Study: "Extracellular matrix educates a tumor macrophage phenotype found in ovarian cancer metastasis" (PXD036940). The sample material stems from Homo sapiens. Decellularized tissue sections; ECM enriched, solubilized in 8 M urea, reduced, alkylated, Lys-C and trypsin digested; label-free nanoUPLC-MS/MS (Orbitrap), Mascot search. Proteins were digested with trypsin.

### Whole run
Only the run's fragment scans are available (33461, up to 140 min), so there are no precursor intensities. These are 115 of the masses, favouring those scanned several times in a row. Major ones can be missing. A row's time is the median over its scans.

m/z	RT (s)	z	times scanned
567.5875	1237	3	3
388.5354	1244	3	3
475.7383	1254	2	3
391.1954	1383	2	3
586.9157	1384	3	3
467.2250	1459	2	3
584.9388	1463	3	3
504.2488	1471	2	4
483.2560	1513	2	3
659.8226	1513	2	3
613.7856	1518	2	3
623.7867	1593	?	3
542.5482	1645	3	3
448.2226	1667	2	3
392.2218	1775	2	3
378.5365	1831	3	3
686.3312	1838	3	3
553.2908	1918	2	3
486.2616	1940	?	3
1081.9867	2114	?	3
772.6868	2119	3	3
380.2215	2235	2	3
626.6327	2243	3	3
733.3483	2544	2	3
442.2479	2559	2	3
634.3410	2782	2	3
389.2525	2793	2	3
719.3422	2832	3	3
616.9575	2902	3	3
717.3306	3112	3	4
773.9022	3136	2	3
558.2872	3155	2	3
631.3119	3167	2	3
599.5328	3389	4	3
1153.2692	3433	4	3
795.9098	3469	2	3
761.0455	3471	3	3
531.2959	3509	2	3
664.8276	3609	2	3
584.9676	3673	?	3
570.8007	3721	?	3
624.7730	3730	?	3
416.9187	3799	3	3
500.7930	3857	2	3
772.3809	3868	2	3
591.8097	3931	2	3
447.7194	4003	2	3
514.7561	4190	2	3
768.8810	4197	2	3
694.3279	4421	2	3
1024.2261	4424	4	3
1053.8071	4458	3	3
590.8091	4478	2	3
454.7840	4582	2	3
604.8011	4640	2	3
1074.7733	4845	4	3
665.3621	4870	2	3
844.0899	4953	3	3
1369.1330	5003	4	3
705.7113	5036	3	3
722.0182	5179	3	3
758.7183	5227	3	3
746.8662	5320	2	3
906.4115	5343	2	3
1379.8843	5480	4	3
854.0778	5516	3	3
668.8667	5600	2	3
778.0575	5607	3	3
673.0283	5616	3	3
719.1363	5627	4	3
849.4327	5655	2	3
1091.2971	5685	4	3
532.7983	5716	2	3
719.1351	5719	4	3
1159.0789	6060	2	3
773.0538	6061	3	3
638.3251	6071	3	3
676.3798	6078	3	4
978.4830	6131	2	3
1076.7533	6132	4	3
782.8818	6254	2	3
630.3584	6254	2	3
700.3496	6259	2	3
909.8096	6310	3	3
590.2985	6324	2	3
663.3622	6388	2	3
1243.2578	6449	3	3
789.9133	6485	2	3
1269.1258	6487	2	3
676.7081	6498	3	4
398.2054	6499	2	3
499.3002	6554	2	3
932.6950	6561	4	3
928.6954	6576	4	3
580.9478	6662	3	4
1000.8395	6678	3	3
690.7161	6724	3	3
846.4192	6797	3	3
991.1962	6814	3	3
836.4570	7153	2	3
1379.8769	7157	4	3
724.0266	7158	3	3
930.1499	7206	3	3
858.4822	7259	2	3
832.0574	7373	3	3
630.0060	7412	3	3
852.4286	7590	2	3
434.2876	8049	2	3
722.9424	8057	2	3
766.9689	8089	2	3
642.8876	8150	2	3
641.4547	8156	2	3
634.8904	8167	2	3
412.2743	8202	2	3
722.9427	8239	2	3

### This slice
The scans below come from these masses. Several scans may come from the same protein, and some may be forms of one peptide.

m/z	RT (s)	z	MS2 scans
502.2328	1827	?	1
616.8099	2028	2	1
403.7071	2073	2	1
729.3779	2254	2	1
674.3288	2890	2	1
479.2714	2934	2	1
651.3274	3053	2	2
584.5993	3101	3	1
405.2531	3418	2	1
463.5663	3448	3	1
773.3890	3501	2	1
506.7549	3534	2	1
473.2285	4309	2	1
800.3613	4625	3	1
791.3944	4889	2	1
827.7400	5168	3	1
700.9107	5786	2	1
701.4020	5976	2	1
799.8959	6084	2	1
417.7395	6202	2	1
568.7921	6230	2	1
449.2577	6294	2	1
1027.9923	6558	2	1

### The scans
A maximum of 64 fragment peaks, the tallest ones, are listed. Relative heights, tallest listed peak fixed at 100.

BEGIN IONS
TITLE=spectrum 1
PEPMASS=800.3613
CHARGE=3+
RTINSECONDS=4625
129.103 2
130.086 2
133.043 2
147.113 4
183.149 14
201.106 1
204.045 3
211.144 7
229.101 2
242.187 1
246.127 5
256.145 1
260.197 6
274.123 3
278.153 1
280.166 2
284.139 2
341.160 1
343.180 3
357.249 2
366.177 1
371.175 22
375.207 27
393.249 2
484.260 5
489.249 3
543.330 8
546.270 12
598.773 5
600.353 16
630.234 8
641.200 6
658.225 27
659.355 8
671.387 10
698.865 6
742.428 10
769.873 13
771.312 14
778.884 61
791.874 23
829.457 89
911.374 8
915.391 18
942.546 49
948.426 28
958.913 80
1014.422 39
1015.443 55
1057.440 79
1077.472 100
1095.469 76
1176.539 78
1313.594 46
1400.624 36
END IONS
Peak annotations: 147.113: y1 +K, 278.153: y2 +M, 375.207: y3 +P, 489.249: y4 +N, 546.270: y5 +G, 659.355: y6 +L, 948.426: y8 +C[Carbamidomethyl]E, 1077.472: y9 +E, 1176.539: y10 +V, 1313.594: y11 +H, 1400.624: y12 +S, 211.144: b2 +PL, 371.175: b3 +C[Carbamidomethyl], 484.260: b4 +L, 129.103: y1-H2O, 130.086: y1-NH3, 183.149: a2, 343.180: a3, 366.177: int HVE, 133.043: C(cam) immonium
Interpretation: PLC[Carbamidomethyl]LSNENASHVEC[Carbamidomethyl]ELGNPMK 99%
Protein: Integrin alpha-7 (ITGA7, Q13683)

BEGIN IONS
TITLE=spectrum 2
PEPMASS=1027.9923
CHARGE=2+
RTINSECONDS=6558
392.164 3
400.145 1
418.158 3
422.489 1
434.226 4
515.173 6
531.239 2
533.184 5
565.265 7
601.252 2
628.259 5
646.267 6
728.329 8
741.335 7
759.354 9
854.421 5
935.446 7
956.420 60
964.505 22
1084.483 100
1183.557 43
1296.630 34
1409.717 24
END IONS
Peak annotations: 434.226: y4, 565.265: y5 +M, 728.329: y6 +Y, 956.420: y8 +PM, 1084.483: y10 +GA, 1183.557: y11 +V, 1296.630: y12 +L, 1409.717: y13 +L, 418.158: b4, 533.184: b5 +D, 646.267: b6 +I, 759.354: b7 +L, 400.145: b4-H2O, 515.173: b5-H2O, 628.259: b6-H2O, 741.335: b7-H2O, 854.421: b8-H2O, 392.164: int PMY
Interpretation: DSNTDILLVGAPMYMGTEK 99%
Protein: Integrin alpha-1 (ITGA1, P56199)

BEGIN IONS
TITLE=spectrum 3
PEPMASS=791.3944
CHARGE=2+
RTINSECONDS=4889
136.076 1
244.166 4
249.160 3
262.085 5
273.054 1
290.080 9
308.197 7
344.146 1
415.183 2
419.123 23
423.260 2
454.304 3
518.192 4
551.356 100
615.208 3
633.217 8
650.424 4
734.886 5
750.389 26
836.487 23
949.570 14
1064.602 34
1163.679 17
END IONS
Peak annotations: 244.166: y2 +PK, 454.304: y4 +PL, 551.356: y5 +P, 650.424: y6 +V, 836.487: y8 +DA, 949.570: y9 +I, 1064.602: y10 +D, 1163.679: y11 +V, 290.080: b2 +C[Carbamidomethyl]E, 419.123: b3 +E, 518.192: b4 +V, 633.217: b5 +D, 615.208: b5-H2O, 262.085: a2, 308.197: int PPL, 344.146: int EVD, 415.183: int DIDA
Interpretation: C[Carbamidomethyl]EEVDIDAVPPLPK 99%
Protein: Mimecan (OGN, P20774)

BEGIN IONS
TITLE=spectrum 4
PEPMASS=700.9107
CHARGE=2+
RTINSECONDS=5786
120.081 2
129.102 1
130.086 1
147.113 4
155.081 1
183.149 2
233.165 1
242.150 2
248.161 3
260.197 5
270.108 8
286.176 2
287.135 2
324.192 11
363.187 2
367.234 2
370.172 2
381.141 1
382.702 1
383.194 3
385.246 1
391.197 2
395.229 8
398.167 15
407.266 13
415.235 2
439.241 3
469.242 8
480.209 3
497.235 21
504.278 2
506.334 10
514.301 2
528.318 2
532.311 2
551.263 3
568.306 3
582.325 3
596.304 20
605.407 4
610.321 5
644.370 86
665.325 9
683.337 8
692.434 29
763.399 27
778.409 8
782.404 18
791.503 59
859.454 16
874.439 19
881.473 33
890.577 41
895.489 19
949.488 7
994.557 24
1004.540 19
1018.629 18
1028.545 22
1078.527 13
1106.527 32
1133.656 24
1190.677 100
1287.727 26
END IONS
Peak annotations: 147.113: y1 +K, 260.197: y2 +I, 407.266: y3 +F, 506.334: y4 +V, 605.407: y5 +V, 692.434: y6 +S, 791.503: y7 +V, 890.577: y8 +V, 1018.629: y9 +Q, 1133.656: y10 +D, 1190.677: y11 +G, 1287.727: y12 +P, 644.370: y12++, 383.194: b4, 610.321: b6 +QV, 895.489: b9 +VSV, 994.557: b10 +V, 129.102: y1-H2O, 130.086: y1-NH3, 778.409: b8-H2O, 183.149: a2, 582.325: a6, 155.081: int PG, 270.108: int PGD, 286.176: int VVS, 385.246: int VVSV, 398.167: int PGDQ, 497.235: int PGDQV, 596.304: int PGDQVV, 120.081: F immonium
Interpretation: IPGDQVVSVVFIK 99%
Protein: Basement membrane-specific heparan sulfate proteoglycan core protein (HSPG2, P98160)

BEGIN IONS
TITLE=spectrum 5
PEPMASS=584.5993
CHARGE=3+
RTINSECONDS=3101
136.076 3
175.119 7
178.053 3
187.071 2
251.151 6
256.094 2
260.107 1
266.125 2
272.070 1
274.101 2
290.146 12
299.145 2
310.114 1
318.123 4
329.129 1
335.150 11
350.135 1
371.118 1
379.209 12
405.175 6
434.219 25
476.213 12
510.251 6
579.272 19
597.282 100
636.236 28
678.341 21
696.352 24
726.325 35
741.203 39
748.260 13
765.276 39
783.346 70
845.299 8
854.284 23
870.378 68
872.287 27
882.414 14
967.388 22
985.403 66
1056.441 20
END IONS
Peak annotations: 175.119: y1 +R, 335.150: y2 +C[Carbamidomethyl], 434.219: y3 +V, 726.325: y5 +EY, 783.346: y6 +G, 870.378: y7 +S, 985.403: y8 +D, 1056.441: y9 +A, 251.151: b2 +LH, 379.209: b3 +Q, 510.251: b4 +M, 597.282: b5 +S, 299.145: b5++, 696.352: b6 +V, 882.414: b8 +AD, 318.123: y2-NH3, 967.388: y8-H2O, 579.272: b5-H2O, 678.341: b6-H2O, 187.071: int AD, 256.094: int ADS-H2O, 260.107: int QM, 266.125: int HQ, 274.101: int ADS, 350.135: int GEY, 136.076: Y immonium
Interpretation: LHQMSVADSGEYVC[Carbamidomethyl]R 99%
Protein: Basement membrane-specific heparan sulfate proteoglycan core protein (HSPG2, P98160)

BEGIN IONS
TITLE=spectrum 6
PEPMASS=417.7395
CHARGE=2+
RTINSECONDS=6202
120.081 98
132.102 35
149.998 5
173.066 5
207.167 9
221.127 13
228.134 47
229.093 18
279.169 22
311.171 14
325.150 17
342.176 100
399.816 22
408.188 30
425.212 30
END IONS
Peak annotations: 132.102: y1 +L, 279.169: y2 +F, 228.134: b2 +LN, 342.176: b3 +N, 325.150: b3-NH3, 229.093: int NN, 120.081: F immonium
Interpretation: LNNLTFL 90%
Protein: Mimecan (OGN, P20774)

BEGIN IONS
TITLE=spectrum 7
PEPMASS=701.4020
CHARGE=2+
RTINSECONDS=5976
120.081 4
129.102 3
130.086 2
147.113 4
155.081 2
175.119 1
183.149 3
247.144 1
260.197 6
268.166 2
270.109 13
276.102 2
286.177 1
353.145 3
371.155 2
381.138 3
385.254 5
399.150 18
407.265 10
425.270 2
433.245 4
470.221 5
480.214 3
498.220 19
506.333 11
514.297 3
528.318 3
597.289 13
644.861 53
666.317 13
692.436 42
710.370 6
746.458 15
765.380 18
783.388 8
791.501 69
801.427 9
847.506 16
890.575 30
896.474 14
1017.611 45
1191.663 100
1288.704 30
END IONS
Against scan 4, the neutral mass is about 0.98 Da heavier. Shared peaks include scan 4's y1, y2, y3, y4, y6, y7 and y8. Moved by the same mass, divided by the ion's charge: scan 4's b9 to 896.474, y11 to 1191.663, y12 to 1288.704, y12++ to 644.861.
Peak annotations: 147.113: y1 +K, 260.197: y2 +I, 407.265: y3 +F, 506.333: y4 +V, 692.436: y6 +SV, 791.501: y7 +V, 890.575: y8 +V, 1191.663: y11 +GDQ[Deamidated], 1288.704: y12 +P, 644.861: y12++, 268.166: b3 +IPG, 710.370: b7, 896.474: b9 +SV, 129.102: y1-H2O, 130.086: y1-NH3, 183.149: a2, 155.081: int PG, 247.144: int VF, 270.109: int PGD, 286.177: int VVS, 399.150: int PGDQ[Deamidated], 433.245: int SVVF, 498.220: int PGDQ[Deamidated]V, 597.289: int PGDQ[Deamidated]VV, 120.081: F immonium
Interpretation: IPGDQ[Deamidated]VVSVVFIK 95%
Protein: Basement membrane-specific heparan sulfate proteoglycan core protein (HSPG2, P98160)

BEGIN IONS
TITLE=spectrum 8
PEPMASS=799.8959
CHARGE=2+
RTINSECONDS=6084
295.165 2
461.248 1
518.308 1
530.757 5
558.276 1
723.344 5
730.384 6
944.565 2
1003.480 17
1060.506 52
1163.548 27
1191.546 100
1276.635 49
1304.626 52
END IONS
Peak annotations: 295.165: y2 +LY, 518.308: b4, 730.384: b6 +PD, 1003.480: b9 +SAD, 1060.506: b10 +G, 530.757: b10++, 1191.546: b11 +M, 1304.626: b12 +L, 1163.548: a11, 1276.635: a12
Interpretation: ITFRPDSADGMLLY 90%
Protein: Basement membrane-specific heparan sulfate proteoglycan core protein (HSPG2, P98160)

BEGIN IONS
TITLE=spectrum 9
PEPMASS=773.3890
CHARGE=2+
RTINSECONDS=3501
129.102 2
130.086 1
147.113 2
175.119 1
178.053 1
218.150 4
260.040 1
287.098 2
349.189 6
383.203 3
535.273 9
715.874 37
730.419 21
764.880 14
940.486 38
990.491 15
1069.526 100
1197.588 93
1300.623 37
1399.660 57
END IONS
Peak annotations: 147.113: y1 +K, 218.150: y2 +A, 349.189: y3 +M, 990.491: y9, 715.874: y13++, 287.098: b3 +DNG, 940.486: b9, 1069.526: b10 +E, 535.273: b10++, 1197.588: b11 +Q, 1399.660: b13 +MA, 129.102: y1-H2O, 130.086: y1-NH3, 764.880: p-NH3++
Interpretation: DNGIRPSSLEQMAK 99%
Protein: Trifunctional enzyme subunit beta, mitochondrial (HADHB, P55084)

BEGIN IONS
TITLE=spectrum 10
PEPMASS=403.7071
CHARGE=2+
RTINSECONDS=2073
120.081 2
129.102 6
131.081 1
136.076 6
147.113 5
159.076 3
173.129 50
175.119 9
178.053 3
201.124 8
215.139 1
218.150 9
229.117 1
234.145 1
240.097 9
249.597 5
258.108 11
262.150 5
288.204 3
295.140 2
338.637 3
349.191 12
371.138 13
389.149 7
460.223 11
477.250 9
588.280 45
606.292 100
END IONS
Against scan 9, the neutral mass is about 739.36 Da lighter. The peaks in common include that scan's y1, y2 and y3. Moved by the same mass: scan 9's b9 to 201.124 (b2 here).
Peak annotations: 147.113: y1 +K, 218.150: y2 +A, 349.191: y3 +M, 477.250: y4 +Q, 606.292: y5 +E, 201.124: b2 +SL, 129.102: y1-H2O, 460.223: y4-NH3, 588.280: y5-H2O, 295.140: y5-NH3++, 173.129: a2, 240.097: int EQ-H2O, 258.108: int EQ, 371.138: int EQM-H2O, 389.149: int EQM
Interpretation: SLEQMAK 99%
Protein: Trifunctional enzyme subunit beta, mitochondrial (HADHB, P55084)

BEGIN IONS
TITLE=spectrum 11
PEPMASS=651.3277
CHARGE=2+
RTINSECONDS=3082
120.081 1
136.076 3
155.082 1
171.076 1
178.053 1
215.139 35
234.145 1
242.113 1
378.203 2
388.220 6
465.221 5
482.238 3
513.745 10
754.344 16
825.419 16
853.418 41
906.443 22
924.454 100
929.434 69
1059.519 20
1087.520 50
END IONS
Peak annotations: 215.139: y2 +PV, 378.203: y3 +Y, 482.238: b5, 754.344: b8 +SQG, 853.418: b9 +V, 924.454: b10 +A, 1087.520: b11 +Y, 906.443: b10-H2O, 825.419: a9, 1059.519: a11, 136.076: Y immonium
Interpretation: LSGSHSQGVAYPV 90%
Protein: Basement membrane-specific heparan sulfate proteoglycan core protein (HSPG2, P98160)

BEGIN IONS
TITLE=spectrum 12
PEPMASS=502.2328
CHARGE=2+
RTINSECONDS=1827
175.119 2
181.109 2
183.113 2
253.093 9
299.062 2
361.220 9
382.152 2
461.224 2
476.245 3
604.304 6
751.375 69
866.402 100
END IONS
Peak annotations: 175.119: y1 +R, 361.220: y3 +SV, 476.245: y4 +D, 604.304: y5 +Q, 751.375: y6 +F, 866.402: y7 +D, 253.093: b2 +HD, 382.152: b3-H2O
Interpretation: HDFQDSVR 99%
Protein: Integrin alpha-1 (ITGA1, P56199)

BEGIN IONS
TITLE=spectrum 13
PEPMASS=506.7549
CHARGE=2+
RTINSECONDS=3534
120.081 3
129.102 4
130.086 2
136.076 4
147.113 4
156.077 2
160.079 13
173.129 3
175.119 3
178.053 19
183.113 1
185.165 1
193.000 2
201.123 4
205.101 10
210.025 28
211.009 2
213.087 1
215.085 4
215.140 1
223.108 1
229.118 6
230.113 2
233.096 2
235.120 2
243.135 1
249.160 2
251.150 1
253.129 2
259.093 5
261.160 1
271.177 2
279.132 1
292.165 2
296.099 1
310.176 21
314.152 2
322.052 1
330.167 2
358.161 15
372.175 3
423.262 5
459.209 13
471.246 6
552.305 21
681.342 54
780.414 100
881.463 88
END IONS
Peak annotations: 147.113: y1 +K, 310.176: y2 +Y, 423.262: y3 +I, 552.305: y4 +E, 681.342: y5 +E, 780.414: y6 +V, 881.463: y7 +T, 233.096: b2 +MT, 129.102: y1-H2O, 130.086: y1-NH3, 292.165: y2-H2O, 215.085: b2-H2O, 314.152: b3-H2O, 205.101: a2, 173.129: int TV-CO, 183.113: int TV-H2O, 201.123: int TV, 215.140: int EI-CO, 229.118: int VE, 243.135: int EI, 259.093: int EE, 330.167: int TVE, 358.161: int VEE, 372.175: int EEI, 459.209: int TVEE, 471.246: int VEEI, 136.076: Y immonium
Interpretation: MTVEEIYK 99%
Protein: Flotillin-1 (FLOT1, O75955)

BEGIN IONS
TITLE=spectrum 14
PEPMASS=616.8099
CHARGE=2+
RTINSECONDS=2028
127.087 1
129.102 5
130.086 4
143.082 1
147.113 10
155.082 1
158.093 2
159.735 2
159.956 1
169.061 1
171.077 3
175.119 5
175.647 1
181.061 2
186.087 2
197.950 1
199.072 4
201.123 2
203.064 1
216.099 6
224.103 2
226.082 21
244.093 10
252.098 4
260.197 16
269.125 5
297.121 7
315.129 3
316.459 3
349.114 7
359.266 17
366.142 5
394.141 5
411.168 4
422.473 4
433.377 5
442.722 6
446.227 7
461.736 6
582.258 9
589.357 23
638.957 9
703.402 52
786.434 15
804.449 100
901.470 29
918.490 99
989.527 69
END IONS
Peak annotations: 147.113: y1 +K, 260.197: y2 +L, 359.266: y3 +V, 589.357: y5 +TE, 703.402: y6 +N, 804.449: y7 +T, 918.490: y8 +N, 989.527: y9 +A, 244.093: b2 +EN, 315.129: b3 +A, 129.102: y1-H2O, 130.086: y1-NH3, 786.434: y7-H2O, 901.470: y8-NH3, 226.082: b2-H2O, 297.121: b3-H2O, 411.168: b4-H2O, 216.099: a2, 158.093: int NA-CO, 186.087: int NA
Interpretation: ENANTNTEVLK 99%
Protein: Charged multivesicular body protein 4b (CHMP4B, Q9H444) (or a close relative)

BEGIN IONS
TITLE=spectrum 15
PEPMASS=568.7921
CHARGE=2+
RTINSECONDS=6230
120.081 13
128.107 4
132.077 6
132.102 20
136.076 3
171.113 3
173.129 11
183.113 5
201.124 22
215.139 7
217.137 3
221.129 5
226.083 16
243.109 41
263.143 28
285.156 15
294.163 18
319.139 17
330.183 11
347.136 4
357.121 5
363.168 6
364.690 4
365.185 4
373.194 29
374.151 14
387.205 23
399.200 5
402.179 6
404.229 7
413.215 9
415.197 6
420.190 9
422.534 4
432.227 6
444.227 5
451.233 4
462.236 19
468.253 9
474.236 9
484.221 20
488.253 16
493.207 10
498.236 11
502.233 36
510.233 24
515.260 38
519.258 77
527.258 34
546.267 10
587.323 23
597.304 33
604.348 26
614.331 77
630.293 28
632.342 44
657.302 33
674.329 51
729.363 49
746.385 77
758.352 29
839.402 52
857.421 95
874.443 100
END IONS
Peak annotations: 132.102: y1 +I, 263.143: y2 +M, 201.124: b2 +VT, 462.236: b4 +FN, 519.258: b5 +G, 632.342: b6 +L, 746.385: b7 +N, 874.443: b8 +Q, 373.194: y3-H2O, 183.113: b2-H2O, 330.183: b3-H2O, 444.227: b4-H2O, 502.233: b5-NH3, 614.331: b6-H2O, 729.363: b7-NH3, 857.421: b8-NH3, 173.129: a2, 604.348: a6, 171.113: int GL, 243.109: int NQ, 285.156: int NGL, 319.139: int FNG, 363.168: int TFN, 374.151: int NQM, 399.200: int NGLN, 413.215: int GLNQ, 420.190: int TFNG, 432.227: int FNGL, 120.081: F immonium
Interpretation: VTFNGLNQMI 99%
Protein: Decorin (DCN, P07585)

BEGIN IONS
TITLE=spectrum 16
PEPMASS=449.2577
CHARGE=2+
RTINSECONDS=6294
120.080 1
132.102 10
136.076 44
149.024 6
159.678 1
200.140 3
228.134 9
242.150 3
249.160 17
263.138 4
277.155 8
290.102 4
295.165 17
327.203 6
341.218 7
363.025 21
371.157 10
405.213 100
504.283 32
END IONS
Peak annotations: 132.102: y1 +L, 295.165: y2 +Y, 277.155: b2 +YI, 405.213: b3 +Q, 504.283: b4 +V, 249.160: a2, 200.140: int QV-CO, 228.134: int QV, 242.150: int IQ, 263.138: int VY, 327.203: int QVV, 341.218: int IQV, 136.076: Y immonium
Interpretation: YIQVVYL 98%
Protein: Decorin (DCN, P07585)

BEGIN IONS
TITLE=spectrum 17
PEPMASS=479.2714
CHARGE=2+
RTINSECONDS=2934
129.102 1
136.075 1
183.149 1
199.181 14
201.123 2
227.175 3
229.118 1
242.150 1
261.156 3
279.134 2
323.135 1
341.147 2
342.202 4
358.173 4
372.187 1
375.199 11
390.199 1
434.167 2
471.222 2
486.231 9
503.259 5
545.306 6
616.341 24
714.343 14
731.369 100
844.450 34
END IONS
Peak annotations: 261.156: y2 +NK, 375.199: y3 +N, 503.259: y4 +Q, 616.341: y5 +L, 731.369: y6 +D, 844.450: y7 +L, 227.175: b2 +LL, 342.202: b3 +D, 129.102: y1-H2O, 358.173: y3-NH3, 486.231: y4-NH3, 714.343: y6-NH3, 199.181: a2, 201.123: int LD-CO, 229.118: int LD, 242.150: int LQ, 471.222: int DLQN
Interpretation: LLDLQNNK 99%
Protein: Decorin (DCN, P07585) (or a close relative)

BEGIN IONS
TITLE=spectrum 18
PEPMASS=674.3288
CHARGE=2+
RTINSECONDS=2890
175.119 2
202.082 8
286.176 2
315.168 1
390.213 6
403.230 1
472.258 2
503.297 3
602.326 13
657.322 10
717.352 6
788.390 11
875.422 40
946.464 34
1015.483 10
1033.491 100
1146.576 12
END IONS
Peak annotations: 175.119: y1 +R, 403.230: y3 +LD, 602.326: y5 +QA, 717.352: y6 +D, 788.390: y7 +A, 875.422: y8 +S, 946.464: y9 +A, 1033.491: y10 +S, 1146.576: y11 +I, 202.082: b2 +SN, 315.168: b3 +I, 1015.483: y10-H2O
Interpretation: SNISASADQALDR 99%
Protein: Tensin-1 (TNS1, Q9HBL0)

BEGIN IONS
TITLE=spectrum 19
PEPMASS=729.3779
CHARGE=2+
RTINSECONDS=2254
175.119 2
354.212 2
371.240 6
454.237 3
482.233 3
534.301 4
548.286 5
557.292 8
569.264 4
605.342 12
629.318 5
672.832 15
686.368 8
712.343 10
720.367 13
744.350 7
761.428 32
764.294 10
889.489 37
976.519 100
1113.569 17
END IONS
Against scan 11, the neutral mass is about 156.10 Da heavier. Shared peaks include scan 11's b5. Moved by the same mass: scan 11's y2 to 371.240 (y3 here), y3 to 534.301 (y4 here).
Peak annotations: 175.119: y1 +R, 371.240: y3 +PV, 534.301: y4 +Y, 605.342: y5 +A, 761.428: y7 +GV, 889.489: y8 +Q, 976.519: y9 +S, 1113.569: y10 +H, 557.292: y10++, 629.318: y12++ +GS, 672.832: y13++ +S, 482.233: b5, 569.264: b6 +S, 354.212: y3-NH3, 548.286: y10-H2O++, 454.237: a5, 720.367: p-H2O++
Interpretation: LSGSHSQGVAYPVR 99%
Protein: Basement membrane-specific heparan sulfate proteoglycan core protein (HSPG2, P98160)

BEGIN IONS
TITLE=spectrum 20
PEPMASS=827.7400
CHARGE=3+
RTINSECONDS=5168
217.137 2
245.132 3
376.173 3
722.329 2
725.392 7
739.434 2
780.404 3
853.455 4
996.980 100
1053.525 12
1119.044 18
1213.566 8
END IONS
Peak annotations: 722.329: y6, 1213.566: y11, 996.980: y18++, 1053.525: y19++ +L, 1119.044: y20++ +M, 245.132: b2 +ML, 376.173: b3 +M, 217.137: a2
Interpretation: MLMLPSVRPQDAGTYVC[Carbamidomethyl]TATNR 60%; none of these 40%
Protein: Basement membrane-specific heparan sulfate proteoglycan core protein (HSPG2, P98160), if the peptide is right

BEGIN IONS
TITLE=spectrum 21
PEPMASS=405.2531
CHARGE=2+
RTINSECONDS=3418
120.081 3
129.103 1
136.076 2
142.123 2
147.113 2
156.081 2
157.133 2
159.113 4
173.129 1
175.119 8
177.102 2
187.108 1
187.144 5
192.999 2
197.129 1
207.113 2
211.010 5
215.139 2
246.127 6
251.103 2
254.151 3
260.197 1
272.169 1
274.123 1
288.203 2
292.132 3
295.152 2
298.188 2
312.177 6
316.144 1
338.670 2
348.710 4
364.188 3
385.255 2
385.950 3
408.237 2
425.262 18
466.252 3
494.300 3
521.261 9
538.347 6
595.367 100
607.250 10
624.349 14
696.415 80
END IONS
Peak annotations: 175.119: y1 +R, 312.177: y2 +H, 425.262: y3 +L, 538.347: y4 +L, 595.367: y5 +G, 298.188: y5++, 696.415: y6 +T, 348.710: y6++, 215.139: b2 +LT, 295.152: y2-NH3, 408.237: y3-NH3, 197.129: b2-H2O, 254.151: b3-H2O, 187.144: a2
Interpretation: LTGLLHR 99%
Protein: Trifunctional enzyme subunit beta, mitochondrial (HADHB, P55084)

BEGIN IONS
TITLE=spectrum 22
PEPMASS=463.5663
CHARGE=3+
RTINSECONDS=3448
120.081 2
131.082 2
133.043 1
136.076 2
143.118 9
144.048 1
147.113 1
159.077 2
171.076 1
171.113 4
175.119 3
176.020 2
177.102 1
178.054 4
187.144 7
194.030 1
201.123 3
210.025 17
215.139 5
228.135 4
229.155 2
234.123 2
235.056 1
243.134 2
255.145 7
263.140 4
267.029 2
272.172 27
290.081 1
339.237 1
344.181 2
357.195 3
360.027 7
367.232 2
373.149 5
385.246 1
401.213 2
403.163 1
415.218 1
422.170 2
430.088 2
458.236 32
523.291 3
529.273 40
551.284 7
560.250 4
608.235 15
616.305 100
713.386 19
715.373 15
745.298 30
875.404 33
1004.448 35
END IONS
Peak annotations: 175.119: y1 +R, 272.172: y2 +P, 401.213: y3 +E, 458.236: y4 +G, 529.273: y5 +A, 616.305: y6 +S, 715.373: y7 +V, 875.404: y8 +C[Carbamidomethyl], 1004.448: y9 +E, 171.113: b2 +AV, 385.246: b4 +TL, 255.145: y2-NH3, 367.232: b4-H2O, 143.118: a2, 131.082: int SA-CO, 159.077: int SA, 187.144: int TL-CO, 201.123: int VT, 215.139: int TL, 243.134: int LE, 290.081: int EC[Carbamidomethyl], 344.181: int TLE, 403.163: int LEC[Carbamidomethyl], 133.043: C(cam) immonium
Interpretation: AVTLEC[Carbamidomethyl]VSAGEPR 99%
Protein: Basement membrane-specific heparan sulfate proteoglycan core protein (HSPG2, P98160)

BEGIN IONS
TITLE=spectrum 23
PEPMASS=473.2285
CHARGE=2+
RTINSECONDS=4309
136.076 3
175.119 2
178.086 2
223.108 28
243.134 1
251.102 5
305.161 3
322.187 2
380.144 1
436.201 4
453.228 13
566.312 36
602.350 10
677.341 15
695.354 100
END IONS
Peak annotations: 175.119: y1 +R, 322.187: y2 +F, 453.228: y3 +M, 566.312: y4 +I, 695.354: y5 +E, 251.102: b2 +SY, 380.144: b3 +E, 305.161: y2-NH3, 436.201: y3-NH3, 677.341: y5-H2O, 223.108: a2, 243.134: int EI, 136.076: Y immonium
Interpretation: SYEIMFR 99%
Protein: Basement membrane-specific heparan sulfate proteoglycan core protein (HSPG2, P98160)

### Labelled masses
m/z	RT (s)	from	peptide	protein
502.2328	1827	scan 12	HDFQDSVR	ITGA1
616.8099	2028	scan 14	ENANTNTEVLK	CHMP4B (or a close relative)
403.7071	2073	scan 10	SLEQMAK	HADHB
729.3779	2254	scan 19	LSGSHSQGVAYPVR	HSPG2
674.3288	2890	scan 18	SNISASADQALDR	TNS1
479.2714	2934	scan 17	LLDLQNNK	DCN (or a close relative)
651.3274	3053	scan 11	LSGSHSQGVAYPV	HSPG2
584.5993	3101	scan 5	LHQMSVADSGEYVC[Carbamidomethyl]R	HSPG2
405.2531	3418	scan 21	LTGLLHR	HADHB
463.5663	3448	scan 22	AVTLEC[Carbamidomethyl]VSAGEPR	HSPG2
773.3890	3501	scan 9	DNGIRPSSLEQMAK	HADHB
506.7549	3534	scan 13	MTVEEIYK	FLOT1
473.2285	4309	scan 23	SYEIMFR	HSPG2
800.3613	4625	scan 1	PLC[Carbamidomethyl]LSNENASHVEC[Carbamidomethyl]ELGNPMK	ITGA7
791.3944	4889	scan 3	C[Carbamidomethyl]EEVDIDAVPPLPK	OGN
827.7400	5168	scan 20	MLMLPSVRPQDAGTYVC[Carbamidomethyl]TATNR (uncertain)	HSPG2, if the peptide is right
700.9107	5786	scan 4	IPGDQVVSVVFIK	HSPG2
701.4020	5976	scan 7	IPGDQ[Deamidated]VVSVVFIK	HSPG2
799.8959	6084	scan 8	ITFRPDSADGMLLY	HSPG2
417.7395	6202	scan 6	LNNLTFL	OGN
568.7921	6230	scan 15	VTFNGLNQMI	DCN
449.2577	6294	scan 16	YIQVVYL	DCN
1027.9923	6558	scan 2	DSNTDILLVGAPMYMGTEK	ITGA1

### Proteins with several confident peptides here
- Scans 2 and 12: 2 peptides of Integrin alpha-1 (ITGA1, P56199). These scans cover residues 502-520 and 767-774 of its 1179 residues.
- Scans 3 and 6: 2 peptides of Mimecan (OGN, P20774). These scans cover residues 106-119 and 212-218 of its 298 residues.
- Scans 4, 5, 7, 8, 11, 19, 22 and 23: 7 peptides of Basement membrane-specific heparan sulfate proteoglycan core protein (HSPG2, P98160). These scans cover residues 126-138, 1458-1464, 2524-2537, 2683-2697, 3129-3141 and 3690-3703 of its 4391 residues. Scan 20 may belong here too.
- Scans 9, 10 and 21: 3 peptides of Trifunctional enzyme subunit beta, mitochondrial (HADHB, P55084). These scans cover residues 84-90 and 278-291 of its 474 residues.
- Scans 15, 16 and 17: 3 peptides of Decorin (DCN, P07585). These scans cover residues 85-92, 168-177 and 293-299 of its 359 residues. 1 of the peptides could also come from a close relative.